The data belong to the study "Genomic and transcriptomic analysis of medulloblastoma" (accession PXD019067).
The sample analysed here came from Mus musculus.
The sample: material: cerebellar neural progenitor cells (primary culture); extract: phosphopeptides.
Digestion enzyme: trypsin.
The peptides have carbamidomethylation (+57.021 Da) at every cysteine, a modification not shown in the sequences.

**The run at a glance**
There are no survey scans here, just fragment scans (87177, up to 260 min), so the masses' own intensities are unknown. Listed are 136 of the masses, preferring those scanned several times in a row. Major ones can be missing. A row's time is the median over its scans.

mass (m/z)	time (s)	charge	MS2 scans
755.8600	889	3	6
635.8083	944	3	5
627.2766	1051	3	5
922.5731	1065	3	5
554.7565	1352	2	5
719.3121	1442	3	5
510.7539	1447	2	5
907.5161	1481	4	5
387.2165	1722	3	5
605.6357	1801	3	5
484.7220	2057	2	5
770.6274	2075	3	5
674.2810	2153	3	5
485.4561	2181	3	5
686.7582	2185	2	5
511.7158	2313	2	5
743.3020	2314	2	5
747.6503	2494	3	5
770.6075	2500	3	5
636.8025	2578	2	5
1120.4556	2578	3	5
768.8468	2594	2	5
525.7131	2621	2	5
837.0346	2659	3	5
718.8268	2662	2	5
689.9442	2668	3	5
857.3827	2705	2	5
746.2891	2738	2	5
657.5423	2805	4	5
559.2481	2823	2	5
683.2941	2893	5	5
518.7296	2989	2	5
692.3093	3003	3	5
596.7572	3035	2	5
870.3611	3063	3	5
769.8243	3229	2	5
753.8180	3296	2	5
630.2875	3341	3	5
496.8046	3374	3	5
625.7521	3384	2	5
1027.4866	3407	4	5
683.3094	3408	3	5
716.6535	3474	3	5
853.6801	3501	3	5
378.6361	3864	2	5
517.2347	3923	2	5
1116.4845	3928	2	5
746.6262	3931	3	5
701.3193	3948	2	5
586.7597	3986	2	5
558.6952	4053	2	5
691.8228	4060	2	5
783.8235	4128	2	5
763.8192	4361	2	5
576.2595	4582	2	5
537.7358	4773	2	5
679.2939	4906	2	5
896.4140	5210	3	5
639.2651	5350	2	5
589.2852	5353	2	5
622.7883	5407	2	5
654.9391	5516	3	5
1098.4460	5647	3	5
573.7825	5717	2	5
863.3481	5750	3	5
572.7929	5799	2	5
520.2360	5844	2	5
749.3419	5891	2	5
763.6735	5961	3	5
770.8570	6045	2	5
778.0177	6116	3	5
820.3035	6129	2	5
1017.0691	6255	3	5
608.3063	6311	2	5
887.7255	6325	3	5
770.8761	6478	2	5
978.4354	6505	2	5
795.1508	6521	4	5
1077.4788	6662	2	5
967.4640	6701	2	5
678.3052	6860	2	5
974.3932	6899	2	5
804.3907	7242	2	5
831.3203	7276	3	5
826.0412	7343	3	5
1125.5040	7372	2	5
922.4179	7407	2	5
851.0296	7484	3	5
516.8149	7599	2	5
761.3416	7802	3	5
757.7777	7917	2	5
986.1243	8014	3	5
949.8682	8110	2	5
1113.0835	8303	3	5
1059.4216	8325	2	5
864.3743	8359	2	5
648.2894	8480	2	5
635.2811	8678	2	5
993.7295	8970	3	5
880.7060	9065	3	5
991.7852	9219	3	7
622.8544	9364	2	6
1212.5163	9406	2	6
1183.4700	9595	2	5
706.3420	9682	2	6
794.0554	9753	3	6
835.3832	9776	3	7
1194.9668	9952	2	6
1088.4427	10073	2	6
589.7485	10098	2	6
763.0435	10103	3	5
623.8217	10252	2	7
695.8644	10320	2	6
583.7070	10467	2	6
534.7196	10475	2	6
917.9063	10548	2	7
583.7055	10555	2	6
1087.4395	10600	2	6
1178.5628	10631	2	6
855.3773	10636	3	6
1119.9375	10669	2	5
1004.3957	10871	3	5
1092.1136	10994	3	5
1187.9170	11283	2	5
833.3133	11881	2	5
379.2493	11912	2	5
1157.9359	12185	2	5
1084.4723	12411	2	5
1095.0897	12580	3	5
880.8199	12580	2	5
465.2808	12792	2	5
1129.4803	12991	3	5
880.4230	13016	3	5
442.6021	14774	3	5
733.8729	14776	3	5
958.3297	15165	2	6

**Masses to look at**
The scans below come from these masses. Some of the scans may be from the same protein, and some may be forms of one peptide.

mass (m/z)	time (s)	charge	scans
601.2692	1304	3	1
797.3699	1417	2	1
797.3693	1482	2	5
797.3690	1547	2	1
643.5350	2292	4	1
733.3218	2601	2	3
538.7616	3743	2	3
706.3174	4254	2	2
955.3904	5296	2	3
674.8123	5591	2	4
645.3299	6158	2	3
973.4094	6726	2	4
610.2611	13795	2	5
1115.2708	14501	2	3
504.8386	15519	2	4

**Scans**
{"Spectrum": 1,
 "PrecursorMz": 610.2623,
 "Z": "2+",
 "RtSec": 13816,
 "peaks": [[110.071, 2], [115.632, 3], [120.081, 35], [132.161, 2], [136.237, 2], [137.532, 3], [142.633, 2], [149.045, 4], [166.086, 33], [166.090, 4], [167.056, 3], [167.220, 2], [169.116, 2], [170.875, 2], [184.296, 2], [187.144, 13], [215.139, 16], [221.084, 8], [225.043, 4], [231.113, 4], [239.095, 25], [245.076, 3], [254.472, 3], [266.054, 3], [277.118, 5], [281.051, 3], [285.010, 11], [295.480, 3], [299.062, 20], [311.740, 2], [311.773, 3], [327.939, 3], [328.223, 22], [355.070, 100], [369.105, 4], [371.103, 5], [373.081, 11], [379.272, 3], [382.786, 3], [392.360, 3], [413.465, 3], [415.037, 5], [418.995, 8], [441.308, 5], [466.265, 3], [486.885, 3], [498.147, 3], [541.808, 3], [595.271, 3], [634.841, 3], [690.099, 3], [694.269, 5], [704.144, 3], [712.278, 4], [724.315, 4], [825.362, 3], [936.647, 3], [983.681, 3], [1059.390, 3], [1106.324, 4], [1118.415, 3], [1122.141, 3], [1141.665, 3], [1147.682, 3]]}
Top hit: TLLLSS(ph)DDEF (45%) / TLLLS(ph)SDDEF (40%)
Same sequence; the site is what is uncertain.
From: Transmembrane protein 184B (Tmem184b, Q8BG09)
Fragment assignments under the best match:
* 120.081 = F immonium
* 166.086 = y1+
* 187.144 = a2+
* 215.139 = b2+
* 277.118 = y2-H2O+
* 328.223 = b3+
* 441.308 = b4+

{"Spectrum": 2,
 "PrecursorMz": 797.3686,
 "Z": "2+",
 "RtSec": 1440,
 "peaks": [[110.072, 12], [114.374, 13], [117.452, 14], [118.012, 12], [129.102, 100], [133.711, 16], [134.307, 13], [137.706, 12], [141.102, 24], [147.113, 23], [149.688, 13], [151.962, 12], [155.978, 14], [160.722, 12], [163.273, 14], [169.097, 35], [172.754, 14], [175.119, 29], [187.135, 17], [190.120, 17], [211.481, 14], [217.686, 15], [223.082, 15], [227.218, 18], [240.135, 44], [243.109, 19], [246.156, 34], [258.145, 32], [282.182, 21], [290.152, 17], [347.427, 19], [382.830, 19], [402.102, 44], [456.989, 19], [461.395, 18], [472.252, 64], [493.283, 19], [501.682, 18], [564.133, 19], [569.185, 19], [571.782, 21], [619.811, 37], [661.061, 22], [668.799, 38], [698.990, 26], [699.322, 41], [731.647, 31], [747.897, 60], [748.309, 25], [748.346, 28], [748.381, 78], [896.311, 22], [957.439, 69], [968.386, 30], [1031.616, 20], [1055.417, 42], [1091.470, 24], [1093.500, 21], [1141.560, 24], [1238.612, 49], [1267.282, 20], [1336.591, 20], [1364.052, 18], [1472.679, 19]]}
Top hit: KEPAISSQNS(ph)PEAR (95%)
From: Transcription elongation factor A protein 1 (Tcea1, P10711)
Fragment assignments:
* 175.119 = y1+
* 240.135 = b2-H2O+
* 246.156 = y2+
* 258.145 = b2+
* 282.182 = int. PAI
* 472.252 = y4+
* 619.811 = y12-H3PO4++
* 668.799 = y12++
* 748.381 = parent-H3PO4++
* 957.439 = y9-H3PO4+
* 968.386 = y8+
* 1055.417 = y9+
* 1141.560 = y11-H3PO4+
* 1238.612 = y12-H3PO4+
* 1336.591 = y12+

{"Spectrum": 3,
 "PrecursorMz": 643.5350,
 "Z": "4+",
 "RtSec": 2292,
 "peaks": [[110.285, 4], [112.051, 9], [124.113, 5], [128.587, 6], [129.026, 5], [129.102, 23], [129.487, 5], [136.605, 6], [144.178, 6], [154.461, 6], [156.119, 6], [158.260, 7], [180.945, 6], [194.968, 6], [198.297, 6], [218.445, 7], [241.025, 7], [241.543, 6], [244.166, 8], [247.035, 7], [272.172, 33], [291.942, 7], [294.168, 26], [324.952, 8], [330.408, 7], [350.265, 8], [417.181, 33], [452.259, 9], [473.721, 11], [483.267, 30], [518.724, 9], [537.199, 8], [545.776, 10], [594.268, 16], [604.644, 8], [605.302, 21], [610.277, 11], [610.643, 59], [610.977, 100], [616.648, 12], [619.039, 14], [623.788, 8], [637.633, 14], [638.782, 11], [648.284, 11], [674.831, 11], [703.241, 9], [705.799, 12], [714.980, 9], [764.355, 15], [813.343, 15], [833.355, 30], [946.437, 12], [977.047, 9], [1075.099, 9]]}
Top hit: RHPPDDDLSQDSPEQEASKS(ph)PR (50%) / RHPPDDDLSQDS(ph)PEQEASKSPR (20%) / RHPPDDDLSQDSPEQEAS(ph)KSPR (15%)
Same sequence; the site is what is uncertain.
From: Forkhead box protein J2 (Foxj2, Q9ES18)
Fragment assignments under the best match:
* 272.172 = y2+
* 294.168 = b2+
* 417.181 = b7++
* 473.721 = b8++
* 619.039 = parent-H3PO4++++
* 638.782 = b11++
* 648.284 = y11++
* 705.799 = y12++
* 764.355 = y14-H3PO4++
* 813.343 = y14++
* 833.355 = b7+
* 946.437 = b8+

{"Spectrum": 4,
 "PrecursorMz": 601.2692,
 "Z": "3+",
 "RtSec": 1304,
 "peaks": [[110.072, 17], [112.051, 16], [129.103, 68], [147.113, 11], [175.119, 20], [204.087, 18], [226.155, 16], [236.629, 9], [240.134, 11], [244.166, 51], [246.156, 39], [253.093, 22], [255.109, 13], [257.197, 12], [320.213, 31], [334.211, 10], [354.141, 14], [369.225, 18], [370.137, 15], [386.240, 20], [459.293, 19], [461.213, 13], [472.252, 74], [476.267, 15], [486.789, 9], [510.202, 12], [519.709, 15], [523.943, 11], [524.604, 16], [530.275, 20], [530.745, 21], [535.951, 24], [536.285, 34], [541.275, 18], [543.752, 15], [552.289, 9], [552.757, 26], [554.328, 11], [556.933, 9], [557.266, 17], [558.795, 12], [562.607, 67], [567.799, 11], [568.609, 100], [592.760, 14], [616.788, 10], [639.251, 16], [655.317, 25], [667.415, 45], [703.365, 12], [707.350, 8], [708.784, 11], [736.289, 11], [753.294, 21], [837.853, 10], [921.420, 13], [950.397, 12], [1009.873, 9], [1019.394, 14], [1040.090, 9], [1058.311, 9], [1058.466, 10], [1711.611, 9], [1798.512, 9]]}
Relative to scan 2, the neutral mass is about 208.06 Da heavier. The peaks in common include that scan's y1+, y2+ and y4+.
Top hit: KKEPAISS(ph)QNS(ph)PEAR (55%) / KKEPAIS(ph)SQNS(ph)PEAR (40%)
Same sequence; the site is what is uncertain.
From: Transcription elongation factor A protein 1 (Tcea1, P10711)
Fragment assignments under the best match:
* 129.103 = b2++
* 175.119 = y1+
* 236.629 = y4++
* 246.156 = y2+
* 257.197 = b2+
* 334.211 = b6++
* 386.240 = b3+
* 472.252 = y4+
* 476.267 = b9-H3PO4++
* 541.275 = y5-H3PO4+
* 554.328 = b5+
* 568.609 = parent-H3PO4+++
* 616.788 = b11-H3PO4++
* 639.251 = y5+
* 655.317 = y6-H3PO4+
* 667.415 = b6+
* 708.784 = y12++
* 753.294 = y6+

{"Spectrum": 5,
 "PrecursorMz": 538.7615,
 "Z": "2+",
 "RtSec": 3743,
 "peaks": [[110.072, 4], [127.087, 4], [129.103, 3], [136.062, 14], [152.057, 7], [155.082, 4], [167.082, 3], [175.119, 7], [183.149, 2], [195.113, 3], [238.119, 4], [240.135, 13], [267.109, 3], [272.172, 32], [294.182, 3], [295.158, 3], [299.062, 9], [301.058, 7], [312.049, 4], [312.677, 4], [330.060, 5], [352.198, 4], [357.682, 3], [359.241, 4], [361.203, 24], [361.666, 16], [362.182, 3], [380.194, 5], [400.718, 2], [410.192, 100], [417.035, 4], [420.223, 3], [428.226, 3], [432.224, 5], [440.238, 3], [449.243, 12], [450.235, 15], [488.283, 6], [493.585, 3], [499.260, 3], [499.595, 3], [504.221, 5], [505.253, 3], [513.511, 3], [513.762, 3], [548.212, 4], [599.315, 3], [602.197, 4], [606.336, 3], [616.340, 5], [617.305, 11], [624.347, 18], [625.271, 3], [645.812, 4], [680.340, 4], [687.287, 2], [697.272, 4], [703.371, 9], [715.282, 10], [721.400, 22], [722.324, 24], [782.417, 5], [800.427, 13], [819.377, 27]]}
Top hit: GSLPPVSS(ph)PR (80%) / GSLPPVS(ph)SPR (15%)
Same sequence; the site is what is uncertain.
From: Multiple PDZ domain protein (Mpdz, Q8VBX6)
Fragment assignments under the best match:
* 175.119 = y1+
* 195.113 = int. PP
* 240.135 = b3-H2O+
* 272.172 = y2+
* 294.182 = int. PPV
* 312.677 = y6-H3PO4++
* 361.203 = y7-H3PO4++
* 361.666 = y6++
* 410.192 = y7++
* 428.226 = y4-H3PO4+
* 548.212 = int. PPVSS(ph)
* 624.347 = y6-H3PO4+
* 625.271 = y5+
* 721.400 = y7-H3PO4+
* 722.324 = y6+
* 819.377 = y7+

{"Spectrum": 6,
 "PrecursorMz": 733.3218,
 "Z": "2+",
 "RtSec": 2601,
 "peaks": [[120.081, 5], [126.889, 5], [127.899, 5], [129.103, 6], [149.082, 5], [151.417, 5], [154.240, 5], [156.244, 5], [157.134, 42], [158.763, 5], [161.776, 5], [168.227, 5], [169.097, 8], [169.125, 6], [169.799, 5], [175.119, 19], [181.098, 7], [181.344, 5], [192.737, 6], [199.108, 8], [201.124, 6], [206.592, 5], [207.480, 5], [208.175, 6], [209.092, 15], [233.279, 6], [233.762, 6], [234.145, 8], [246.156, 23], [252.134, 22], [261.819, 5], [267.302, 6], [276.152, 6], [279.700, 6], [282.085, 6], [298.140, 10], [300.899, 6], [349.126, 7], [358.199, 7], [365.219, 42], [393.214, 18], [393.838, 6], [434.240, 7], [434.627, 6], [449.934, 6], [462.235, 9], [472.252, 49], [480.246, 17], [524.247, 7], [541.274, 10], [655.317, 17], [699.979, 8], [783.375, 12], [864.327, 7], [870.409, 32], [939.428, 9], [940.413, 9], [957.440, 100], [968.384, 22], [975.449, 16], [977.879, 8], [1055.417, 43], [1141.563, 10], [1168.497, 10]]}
Against scan 2, the neutral mass is about 128.09 Da lighter. Recurring here: scan 2's y1+, y2+, y4+, y8+ and y9+.
Top hit: EPAISSQNS(ph)PEAR (99%)
From: Transcription elongation factor A protein 1 (Tcea1, P10711)
Fragment assignments:
* 169.097 = int. PA
* 175.119 = y1+
* 199.108 = a2+
* 201.124 = int. IS
* 209.092 = b2-H2O+
* 246.156 = y2+
* 298.140 = b3+
* 393.214 = b4-H2O+
* 472.252 = y4+
* 480.246 = b5-H2O+
* 541.274 = y5-H3PO4+
* 655.317 = y6-H3PO4+
* 783.375 = y7-H3PO4+
* 864.327 = y7-NH3+
* 870.409 = y8-H3PO4+
* 957.440 = y9-H3PO4+
* 968.384 = y8+
* 1055.417 = y9+
* 1141.563 = y11-H3PO4+
* 1168.497 = y10+

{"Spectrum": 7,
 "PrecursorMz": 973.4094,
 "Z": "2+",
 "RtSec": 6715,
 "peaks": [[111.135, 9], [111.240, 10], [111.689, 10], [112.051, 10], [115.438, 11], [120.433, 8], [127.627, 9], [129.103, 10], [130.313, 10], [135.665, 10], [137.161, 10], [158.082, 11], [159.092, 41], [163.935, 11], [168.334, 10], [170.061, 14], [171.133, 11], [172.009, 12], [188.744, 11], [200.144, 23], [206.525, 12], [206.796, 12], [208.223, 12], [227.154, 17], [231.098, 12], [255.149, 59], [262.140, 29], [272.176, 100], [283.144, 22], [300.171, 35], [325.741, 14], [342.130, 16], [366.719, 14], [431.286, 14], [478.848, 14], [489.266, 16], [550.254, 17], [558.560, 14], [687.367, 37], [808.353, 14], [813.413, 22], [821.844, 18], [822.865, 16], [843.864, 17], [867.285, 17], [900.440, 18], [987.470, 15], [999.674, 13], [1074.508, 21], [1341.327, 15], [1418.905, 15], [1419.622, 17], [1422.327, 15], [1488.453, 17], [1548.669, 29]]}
Top hit: WLEETDSSSGS(ph)PTNLDK (95%)
From: POU domain, class 3, transcription factor 1 (Pou3f1, P21952)
Fragment assignments:
* 129.103 = y1-H2O+
* 159.092 = W immonium
* 262.140 = y2+
* 272.176 = a2+
* 300.171 = b2+
* 489.266 = y4+
* 687.367 = y6+
* 813.413 = y8-H3PO4+
* 900.440 = y9-H3PO4+
* 987.470 = y10-H3PO4+
* 1074.508 = y11-H3PO4+
* 1419.622 = y14-H3PO4+
* 1548.669 = y15-H3PO4+

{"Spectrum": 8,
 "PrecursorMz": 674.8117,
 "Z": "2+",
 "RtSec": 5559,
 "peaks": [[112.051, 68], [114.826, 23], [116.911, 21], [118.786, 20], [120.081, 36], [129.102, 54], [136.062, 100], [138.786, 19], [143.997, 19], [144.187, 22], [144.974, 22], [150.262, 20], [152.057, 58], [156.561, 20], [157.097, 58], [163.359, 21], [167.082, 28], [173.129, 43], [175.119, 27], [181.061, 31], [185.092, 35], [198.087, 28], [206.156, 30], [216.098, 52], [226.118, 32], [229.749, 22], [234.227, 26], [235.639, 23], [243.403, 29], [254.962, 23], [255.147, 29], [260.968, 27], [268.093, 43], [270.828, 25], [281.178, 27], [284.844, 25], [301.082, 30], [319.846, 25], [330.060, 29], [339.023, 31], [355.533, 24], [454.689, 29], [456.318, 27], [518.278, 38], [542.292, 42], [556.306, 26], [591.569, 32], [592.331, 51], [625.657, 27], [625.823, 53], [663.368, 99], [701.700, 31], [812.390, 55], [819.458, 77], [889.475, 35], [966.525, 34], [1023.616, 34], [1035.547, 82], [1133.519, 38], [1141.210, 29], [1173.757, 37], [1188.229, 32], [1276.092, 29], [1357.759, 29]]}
Top hit: SQS(ph)FGVASASSIK (90%)
From: Smoothelin-like protein 2 (Smtnl2, Q8CI12)
Fragment assignments:
* 120.081 = F immonium
* 129.102 = y1-H2O+
* 198.087 = b2-H2O+
* 216.098 = b2+
* 518.278 = y11-H3PO4++
* 592.331 = y6+
* 625.823 = parent-H3PO4++
* 663.368 = y7+
* 819.458 = y9+
* 966.525 = y10+
* 1035.547 = y11-H3PO4+
* 1133.519 = y11+

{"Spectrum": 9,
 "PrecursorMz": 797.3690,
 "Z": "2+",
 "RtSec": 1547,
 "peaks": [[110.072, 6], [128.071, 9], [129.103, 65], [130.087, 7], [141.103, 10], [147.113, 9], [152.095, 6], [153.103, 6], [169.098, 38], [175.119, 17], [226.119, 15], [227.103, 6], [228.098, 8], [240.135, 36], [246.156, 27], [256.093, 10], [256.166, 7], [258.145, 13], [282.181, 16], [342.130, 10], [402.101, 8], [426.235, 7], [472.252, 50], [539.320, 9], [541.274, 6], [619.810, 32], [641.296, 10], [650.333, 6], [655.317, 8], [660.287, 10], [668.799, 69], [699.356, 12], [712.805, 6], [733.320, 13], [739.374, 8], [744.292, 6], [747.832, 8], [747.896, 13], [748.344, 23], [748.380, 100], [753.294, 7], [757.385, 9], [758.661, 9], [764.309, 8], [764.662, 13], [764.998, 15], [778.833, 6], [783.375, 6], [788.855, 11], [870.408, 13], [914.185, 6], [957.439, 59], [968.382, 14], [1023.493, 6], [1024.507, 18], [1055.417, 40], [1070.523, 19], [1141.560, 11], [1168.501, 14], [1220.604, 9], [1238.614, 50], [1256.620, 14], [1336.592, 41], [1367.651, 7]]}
The same precursor as scan 2, but 2 min later. Shared peaks include that scan's b2+, y1+, y2+, y4+, y8+, y9+, y12+ and y12++.
Top hit: KEPAISSQNS(ph)PEAR (99%)
From: Transcription elongation factor A protein 1 (Tcea1, P10711)
Fragment assignments:
* 141.103 = int. PA-CO
* 169.098 = int. PA
* 175.119 = y1+
* 227.103 = int. EP
* 240.135 = b2-H2O+
* 246.156 = y2+
* 258.145 = b2+
* 282.181 = int. PAI
* 426.235 = b4+
* 472.252 = y4+
* 539.320 = b5+
* 541.274 = y5-H3PO4+
* 619.810 = y12-H3PO4++
* 655.317 = y6-H3PO4+
* 660.287 = y12-NH3++
* 668.799 = y12++
* 733.320 = y13++
* 748.380 = parent-H3PO4++
* 753.294 = y6+
* 783.375 = y7-H3PO4+
* 788.855 = parent-NH3++
* 870.408 = y8-H3PO4+
* 957.439 = y9-H3PO4+
* 968.382 = y8+
* 1024.507 = b10-H3PO4+
* 1055.417 = y9+
* 1070.523 = y10-H3PO4+
* 1141.560 = y11-H3PO4+
* 1168.501 = y10+
* 1238.614 = y12-H3PO4+
* 1336.592 = y12+
* 1367.651 = y13-H3PO4+

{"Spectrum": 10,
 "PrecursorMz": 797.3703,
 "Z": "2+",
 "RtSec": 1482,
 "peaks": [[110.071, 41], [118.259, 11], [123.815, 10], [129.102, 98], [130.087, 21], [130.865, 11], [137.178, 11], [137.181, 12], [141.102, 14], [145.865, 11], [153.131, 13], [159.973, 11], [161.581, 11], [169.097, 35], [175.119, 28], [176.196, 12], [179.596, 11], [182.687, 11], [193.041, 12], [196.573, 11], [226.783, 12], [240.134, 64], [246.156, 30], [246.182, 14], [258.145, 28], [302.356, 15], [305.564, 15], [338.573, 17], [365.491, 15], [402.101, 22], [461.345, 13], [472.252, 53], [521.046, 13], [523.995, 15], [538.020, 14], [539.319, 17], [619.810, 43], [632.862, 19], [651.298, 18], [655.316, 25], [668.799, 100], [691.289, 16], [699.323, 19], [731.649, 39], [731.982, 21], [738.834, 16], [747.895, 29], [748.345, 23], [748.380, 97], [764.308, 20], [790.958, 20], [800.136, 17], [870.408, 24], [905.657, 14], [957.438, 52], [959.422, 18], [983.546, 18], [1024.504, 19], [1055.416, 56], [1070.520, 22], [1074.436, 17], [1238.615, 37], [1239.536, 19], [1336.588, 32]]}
The same precursor as scan 9. Recurring here: scan 9's b2+, b5+, y1+, y2+, y4+, y9+, y12+ and y12++.
Top hit: KEPAISSQNS(ph)PEAR (98%)
From: Transcription elongation factor A protein 1 (Tcea1, P10711)
Fragment assignments:
* 141.102 = int. PA-CO
* 169.097 = int. PA
* 175.119 = y1+
* 240.134 = b2-H2O+
* 246.156 = y2+
* 258.145 = b2+
* 472.252 = y4+
* 539.319 = b5+
* 619.810 = y12-H3PO4++
* 655.316 = y6-H3PO4+
* 668.799 = y12++
* 748.380 = parent-H3PO4++
* 870.408 = y8-H3PO4+
* 957.438 = y9-H3PO4+
* 1024.504 = b10-H3PO4+
* 1055.416 = y9+
* 1070.520 = y10-H3PO4+
* 1238.615 = y12-H3PO4+
* 1239.536 = y11+
* 1336.588 = y12+

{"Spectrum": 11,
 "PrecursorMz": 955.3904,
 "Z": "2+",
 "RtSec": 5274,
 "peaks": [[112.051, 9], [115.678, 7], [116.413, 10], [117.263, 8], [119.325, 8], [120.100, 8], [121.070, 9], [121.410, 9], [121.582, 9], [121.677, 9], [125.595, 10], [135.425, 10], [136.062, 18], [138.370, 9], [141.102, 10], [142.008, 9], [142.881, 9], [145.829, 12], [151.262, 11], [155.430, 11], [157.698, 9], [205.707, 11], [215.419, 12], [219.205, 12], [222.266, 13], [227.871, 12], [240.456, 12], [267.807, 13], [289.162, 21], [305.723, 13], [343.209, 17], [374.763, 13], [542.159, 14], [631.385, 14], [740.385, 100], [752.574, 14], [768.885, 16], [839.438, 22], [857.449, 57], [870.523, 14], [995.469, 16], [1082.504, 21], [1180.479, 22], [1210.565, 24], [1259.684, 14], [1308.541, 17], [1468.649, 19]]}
Top hit: GSGAAEEGASGES(ph)PPWAGGR (90%)
From: Codanin-1 (Cdan1, Q8CC12)
Fragment assignments:
* 289.162 = y3+
* 740.385 = y7+
* 995.469 = y10-H3PO4+
* 1082.504 = y11-H3PO4+
* 1180.479 = y11+
* 1210.565 = y13-H3PO4+
* 1308.541 = y13+
* 1468.649 = y15-H3PO4+

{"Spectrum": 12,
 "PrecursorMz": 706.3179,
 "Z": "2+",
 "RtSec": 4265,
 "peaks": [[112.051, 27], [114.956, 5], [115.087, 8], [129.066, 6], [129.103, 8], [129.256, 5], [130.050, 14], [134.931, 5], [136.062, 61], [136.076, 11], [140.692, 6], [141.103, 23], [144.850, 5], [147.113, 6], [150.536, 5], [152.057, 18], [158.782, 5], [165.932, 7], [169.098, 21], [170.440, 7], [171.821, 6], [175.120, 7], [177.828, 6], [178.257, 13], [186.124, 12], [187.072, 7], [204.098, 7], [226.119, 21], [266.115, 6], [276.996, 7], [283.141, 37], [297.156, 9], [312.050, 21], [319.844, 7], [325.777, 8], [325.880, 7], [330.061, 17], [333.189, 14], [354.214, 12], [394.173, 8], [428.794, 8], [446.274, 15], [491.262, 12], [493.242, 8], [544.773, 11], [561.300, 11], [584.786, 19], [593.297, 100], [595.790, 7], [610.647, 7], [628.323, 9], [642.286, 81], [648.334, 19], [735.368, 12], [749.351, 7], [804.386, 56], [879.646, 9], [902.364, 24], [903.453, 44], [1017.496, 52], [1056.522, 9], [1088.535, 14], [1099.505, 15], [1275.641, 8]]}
Top hit: GAPANVS(ph)SSDLTGR (98%)
From: Casein kinase I isoform epsilon (Csnk1e, Q9JMK2)
Fragment assignments:
* 129.066 = b2+
* 141.103 = int. AP-CO
* 169.098 = int. AP
* 175.120 = y1+
* 226.119 = b3+
* 283.141 = int. PAN
* 297.156 = b4+
* 333.189 = y3+
* 394.173 = b5-NH3+
* 446.274 = y4+
* 493.242 = b6-NH3+
* 544.773 = y11-H3PO4++
* 561.300 = y5+
* 593.297 = y12-H3PO4++
* 642.286 = y12++
* 648.334 = y6+
* 735.368 = y7+
* 804.386 = y8-H3PO4+
* 902.364 = y8+
* 903.453 = y9-H3PO4+
* 1017.496 = y10-H3PO4+
* 1088.535 = y11-H3PO4+

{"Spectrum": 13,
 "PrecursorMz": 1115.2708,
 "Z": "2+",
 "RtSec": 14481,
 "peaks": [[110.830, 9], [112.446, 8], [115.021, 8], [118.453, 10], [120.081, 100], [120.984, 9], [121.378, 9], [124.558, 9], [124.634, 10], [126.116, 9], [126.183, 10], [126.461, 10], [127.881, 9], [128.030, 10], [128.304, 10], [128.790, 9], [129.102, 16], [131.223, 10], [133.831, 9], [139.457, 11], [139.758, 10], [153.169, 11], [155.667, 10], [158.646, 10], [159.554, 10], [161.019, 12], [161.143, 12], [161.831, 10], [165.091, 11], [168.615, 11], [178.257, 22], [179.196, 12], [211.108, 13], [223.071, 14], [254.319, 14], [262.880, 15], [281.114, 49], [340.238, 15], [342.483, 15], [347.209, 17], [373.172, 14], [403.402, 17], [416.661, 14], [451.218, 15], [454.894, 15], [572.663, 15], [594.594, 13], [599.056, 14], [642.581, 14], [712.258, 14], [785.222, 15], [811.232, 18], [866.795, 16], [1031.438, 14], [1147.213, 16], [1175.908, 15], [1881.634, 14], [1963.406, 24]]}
Top hit: unknown

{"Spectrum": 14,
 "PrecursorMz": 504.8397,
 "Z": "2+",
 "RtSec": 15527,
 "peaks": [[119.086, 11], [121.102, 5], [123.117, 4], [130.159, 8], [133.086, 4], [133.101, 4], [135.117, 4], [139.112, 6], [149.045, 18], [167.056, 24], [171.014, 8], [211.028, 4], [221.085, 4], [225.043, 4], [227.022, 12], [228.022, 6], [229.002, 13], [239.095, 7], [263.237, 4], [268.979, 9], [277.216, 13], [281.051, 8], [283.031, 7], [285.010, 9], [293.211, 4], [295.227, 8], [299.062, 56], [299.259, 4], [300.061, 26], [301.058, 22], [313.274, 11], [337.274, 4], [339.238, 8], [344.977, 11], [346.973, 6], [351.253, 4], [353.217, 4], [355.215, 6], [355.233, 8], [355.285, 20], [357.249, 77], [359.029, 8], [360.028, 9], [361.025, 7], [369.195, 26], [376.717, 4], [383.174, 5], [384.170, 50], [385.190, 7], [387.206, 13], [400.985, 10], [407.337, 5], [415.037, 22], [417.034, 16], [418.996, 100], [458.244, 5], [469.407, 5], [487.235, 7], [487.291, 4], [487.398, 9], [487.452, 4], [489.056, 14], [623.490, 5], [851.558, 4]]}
Top hit: RVAVPVLVR (50%)
From: Homeobox protein Nkx-2.2 (Nkx2-2, P42586) (or a close relative), if the peptide is right
Fragment assignments: no ion series assigned

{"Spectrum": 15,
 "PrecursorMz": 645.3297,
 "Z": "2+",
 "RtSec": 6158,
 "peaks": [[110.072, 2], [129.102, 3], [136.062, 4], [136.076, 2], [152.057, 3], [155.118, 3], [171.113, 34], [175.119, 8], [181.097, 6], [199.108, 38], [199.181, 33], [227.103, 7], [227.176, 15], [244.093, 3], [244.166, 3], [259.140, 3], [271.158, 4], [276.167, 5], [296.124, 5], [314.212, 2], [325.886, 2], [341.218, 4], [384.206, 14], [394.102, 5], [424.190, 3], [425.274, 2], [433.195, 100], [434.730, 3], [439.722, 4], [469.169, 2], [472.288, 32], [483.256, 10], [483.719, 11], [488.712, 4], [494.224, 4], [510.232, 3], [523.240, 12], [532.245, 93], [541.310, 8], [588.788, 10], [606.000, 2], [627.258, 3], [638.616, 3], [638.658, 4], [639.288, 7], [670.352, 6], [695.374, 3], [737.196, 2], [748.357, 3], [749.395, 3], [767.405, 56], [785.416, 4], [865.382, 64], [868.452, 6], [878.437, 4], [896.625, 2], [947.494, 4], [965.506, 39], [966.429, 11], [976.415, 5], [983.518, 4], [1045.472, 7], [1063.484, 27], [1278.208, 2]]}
Top hit: LLPTPES(ph)PVTR (99%)
From: 26S proteasome regulatory subunit 6A (Psmc3, O88685)
Fragment assignments:
* 171.113 = int. PT-CO
* 175.119 = y1+
* 181.097 = int. PT-H2O
* 199.108 = int. PT
* 199.181 = a2+
* 227.103 = int. PE
* 227.176 = b2+
* 259.140 = y2-NH3+
* 271.158 = y5-H3PO4++
* 276.167 = y2+
* 384.206 = y7-H3PO4++
* 394.102 = int. PES(ph)
* 424.190 = y7-H2O++
* 425.274 = b4+
* 433.195 = y7++
* 434.730 = y8-H3PO4++
* 472.288 = y4+
* 483.256 = y9-H3PO4++
* 483.719 = y8++
* 523.240 = y9-H2O++
* 532.245 = y9++
* 541.310 = y5-H3PO4+
* 588.788 = y10++
* 639.288 = y5+
* 670.352 = y6-H3PO4+
* 767.405 = y7-H3PO4+
* 865.382 = y7+
* 868.452 = y8-H3PO4+
* 965.506 = y9-H3PO4+
* 966.429 = y8+
* 1045.472 = y9-H2O+
* 1063.484 = y9+

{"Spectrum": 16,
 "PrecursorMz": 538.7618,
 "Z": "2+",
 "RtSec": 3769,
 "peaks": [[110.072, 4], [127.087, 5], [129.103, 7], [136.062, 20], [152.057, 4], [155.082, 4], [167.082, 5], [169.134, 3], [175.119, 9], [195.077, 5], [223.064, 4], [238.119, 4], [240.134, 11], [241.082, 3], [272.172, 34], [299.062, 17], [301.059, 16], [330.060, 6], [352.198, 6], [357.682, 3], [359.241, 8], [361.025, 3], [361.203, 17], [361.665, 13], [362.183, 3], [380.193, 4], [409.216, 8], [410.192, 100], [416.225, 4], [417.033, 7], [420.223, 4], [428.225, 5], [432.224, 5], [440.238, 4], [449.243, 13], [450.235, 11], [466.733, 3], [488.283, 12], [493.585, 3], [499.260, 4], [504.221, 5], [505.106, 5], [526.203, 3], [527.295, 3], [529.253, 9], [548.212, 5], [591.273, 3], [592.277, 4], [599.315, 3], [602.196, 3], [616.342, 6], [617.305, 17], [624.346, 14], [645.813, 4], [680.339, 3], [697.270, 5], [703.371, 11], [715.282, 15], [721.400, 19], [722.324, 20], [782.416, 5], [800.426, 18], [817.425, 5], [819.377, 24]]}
Top hit: GSLPPVSS(ph)PR (75%) / GSLPPVS(ph)SPR (20%)
Same sequence; the site is what is uncertain.
From: Multiple PDZ domain protein (Mpdz, Q8VBX6)
Fragment assignments under the best match:
* 175.119 = y1+
* 240.134 = b3-H2O+
* 272.172 = y2+
* 361.203 = y7-H3PO4++
* 361.665 = y6++
* 410.192 = y7++
* 428.225 = y4-H3PO4+
* 466.733 = y8++
* 526.203 = y4+
* 527.295 = y5-H3PO4+
* 548.212 = int. PPVSS(ph)
* 624.346 = y6-H3PO4+
* 721.400 = y7-H3PO4+
* 722.324 = y6+
* 819.377 = y7+

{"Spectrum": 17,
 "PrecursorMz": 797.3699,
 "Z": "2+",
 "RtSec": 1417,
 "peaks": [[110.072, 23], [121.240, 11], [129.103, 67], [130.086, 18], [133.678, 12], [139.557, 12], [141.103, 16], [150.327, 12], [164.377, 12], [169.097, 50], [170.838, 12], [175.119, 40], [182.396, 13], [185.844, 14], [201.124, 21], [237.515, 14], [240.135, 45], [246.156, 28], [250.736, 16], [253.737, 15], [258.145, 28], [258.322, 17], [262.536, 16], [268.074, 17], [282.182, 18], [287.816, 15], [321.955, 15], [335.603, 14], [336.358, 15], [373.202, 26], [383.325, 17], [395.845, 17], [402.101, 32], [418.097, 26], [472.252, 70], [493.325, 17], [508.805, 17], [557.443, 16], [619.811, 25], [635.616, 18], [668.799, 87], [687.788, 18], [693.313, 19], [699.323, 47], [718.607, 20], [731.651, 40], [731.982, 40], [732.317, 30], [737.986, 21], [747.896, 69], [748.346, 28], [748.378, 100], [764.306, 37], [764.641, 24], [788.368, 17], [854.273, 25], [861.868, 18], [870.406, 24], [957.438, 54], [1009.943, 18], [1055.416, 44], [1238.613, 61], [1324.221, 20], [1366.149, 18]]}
Same precursor as scan 10. Recurring here: scan 10's b2+, y1+, y2+, y4+, y9+ and y12++.
Top hit: KEPAISSQNS(ph)PEAR (85%)
From: Transcription elongation factor A protein 1 (Tcea1, P10711)
Fragment assignments:
* 175.119 = y1+
* 240.135 = b2-H2O+
* 246.156 = y2+
* 258.145 = b2+
* 282.182 = int. PAI
* 472.252 = y4+
* 619.811 = y12-H3PO4++
* 668.799 = y12++
* 748.378 = parent-H3PO4++
* 788.368 = parent-H2O++
* 870.406 = y8-H3PO4+
* 957.438 = y9-H3PO4+
* 1055.416 = y9+
* 1238.613 = y12-H3PO4+

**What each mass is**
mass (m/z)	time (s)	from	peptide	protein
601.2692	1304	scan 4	KKEPAISS(ph)QNS(ph)PEAR (site uncertain)	Tcea1
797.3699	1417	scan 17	KEPAISSQNS(ph)PEAR	Tcea1
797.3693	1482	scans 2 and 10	KEPAISSQNS(ph)PEAR	Tcea1
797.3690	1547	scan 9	KEPAISSQNS(ph)PEAR	Tcea1
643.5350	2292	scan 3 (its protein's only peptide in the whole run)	RHPPDDDLSQDSPEQEASKS(ph)PR (site uncertain)	Foxj2 (rests on one peptide)
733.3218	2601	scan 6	EPAISSQNS(ph)PEAR	Tcea1
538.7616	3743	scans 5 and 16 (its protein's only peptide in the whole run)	GSLPPVSS(ph)PR (site uncertain)	Mpdz (rests on one peptide)
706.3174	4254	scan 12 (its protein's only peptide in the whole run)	GAPANVS(ph)SSDLTGR	Csnk1e (rests on one peptide)
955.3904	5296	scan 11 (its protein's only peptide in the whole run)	GSGAAEEGASGES(ph)PPWAGGR	Cdan1 (rests on one peptide)
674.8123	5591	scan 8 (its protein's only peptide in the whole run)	SQS(ph)FGVASASSIK	Smtnl2 (rests on one peptide)
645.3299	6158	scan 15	LLPTPES(ph)PVTR	Psmc3
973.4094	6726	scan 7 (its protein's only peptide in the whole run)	WLEETDSSSGS(ph)PTNLDK	Pou3f1 (rests on one peptide)
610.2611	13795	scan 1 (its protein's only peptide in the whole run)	TLLLSS(ph)DDEF (site uncertain)	Tmem184b (rests on one peptide)
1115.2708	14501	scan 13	not assigned	-
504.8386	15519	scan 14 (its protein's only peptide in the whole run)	RVAVPVLVR (uncertain)	Nkx2-2 (or a close relative), if the peptide is right (rests on one peptide)

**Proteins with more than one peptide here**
- Scans 2, 4, 6, 9, 10 and 17: 3 peptides of Transcription elongation factor A protein 1 (Tcea1, P10711). These scans cover residues 90-104 of its 301 residues.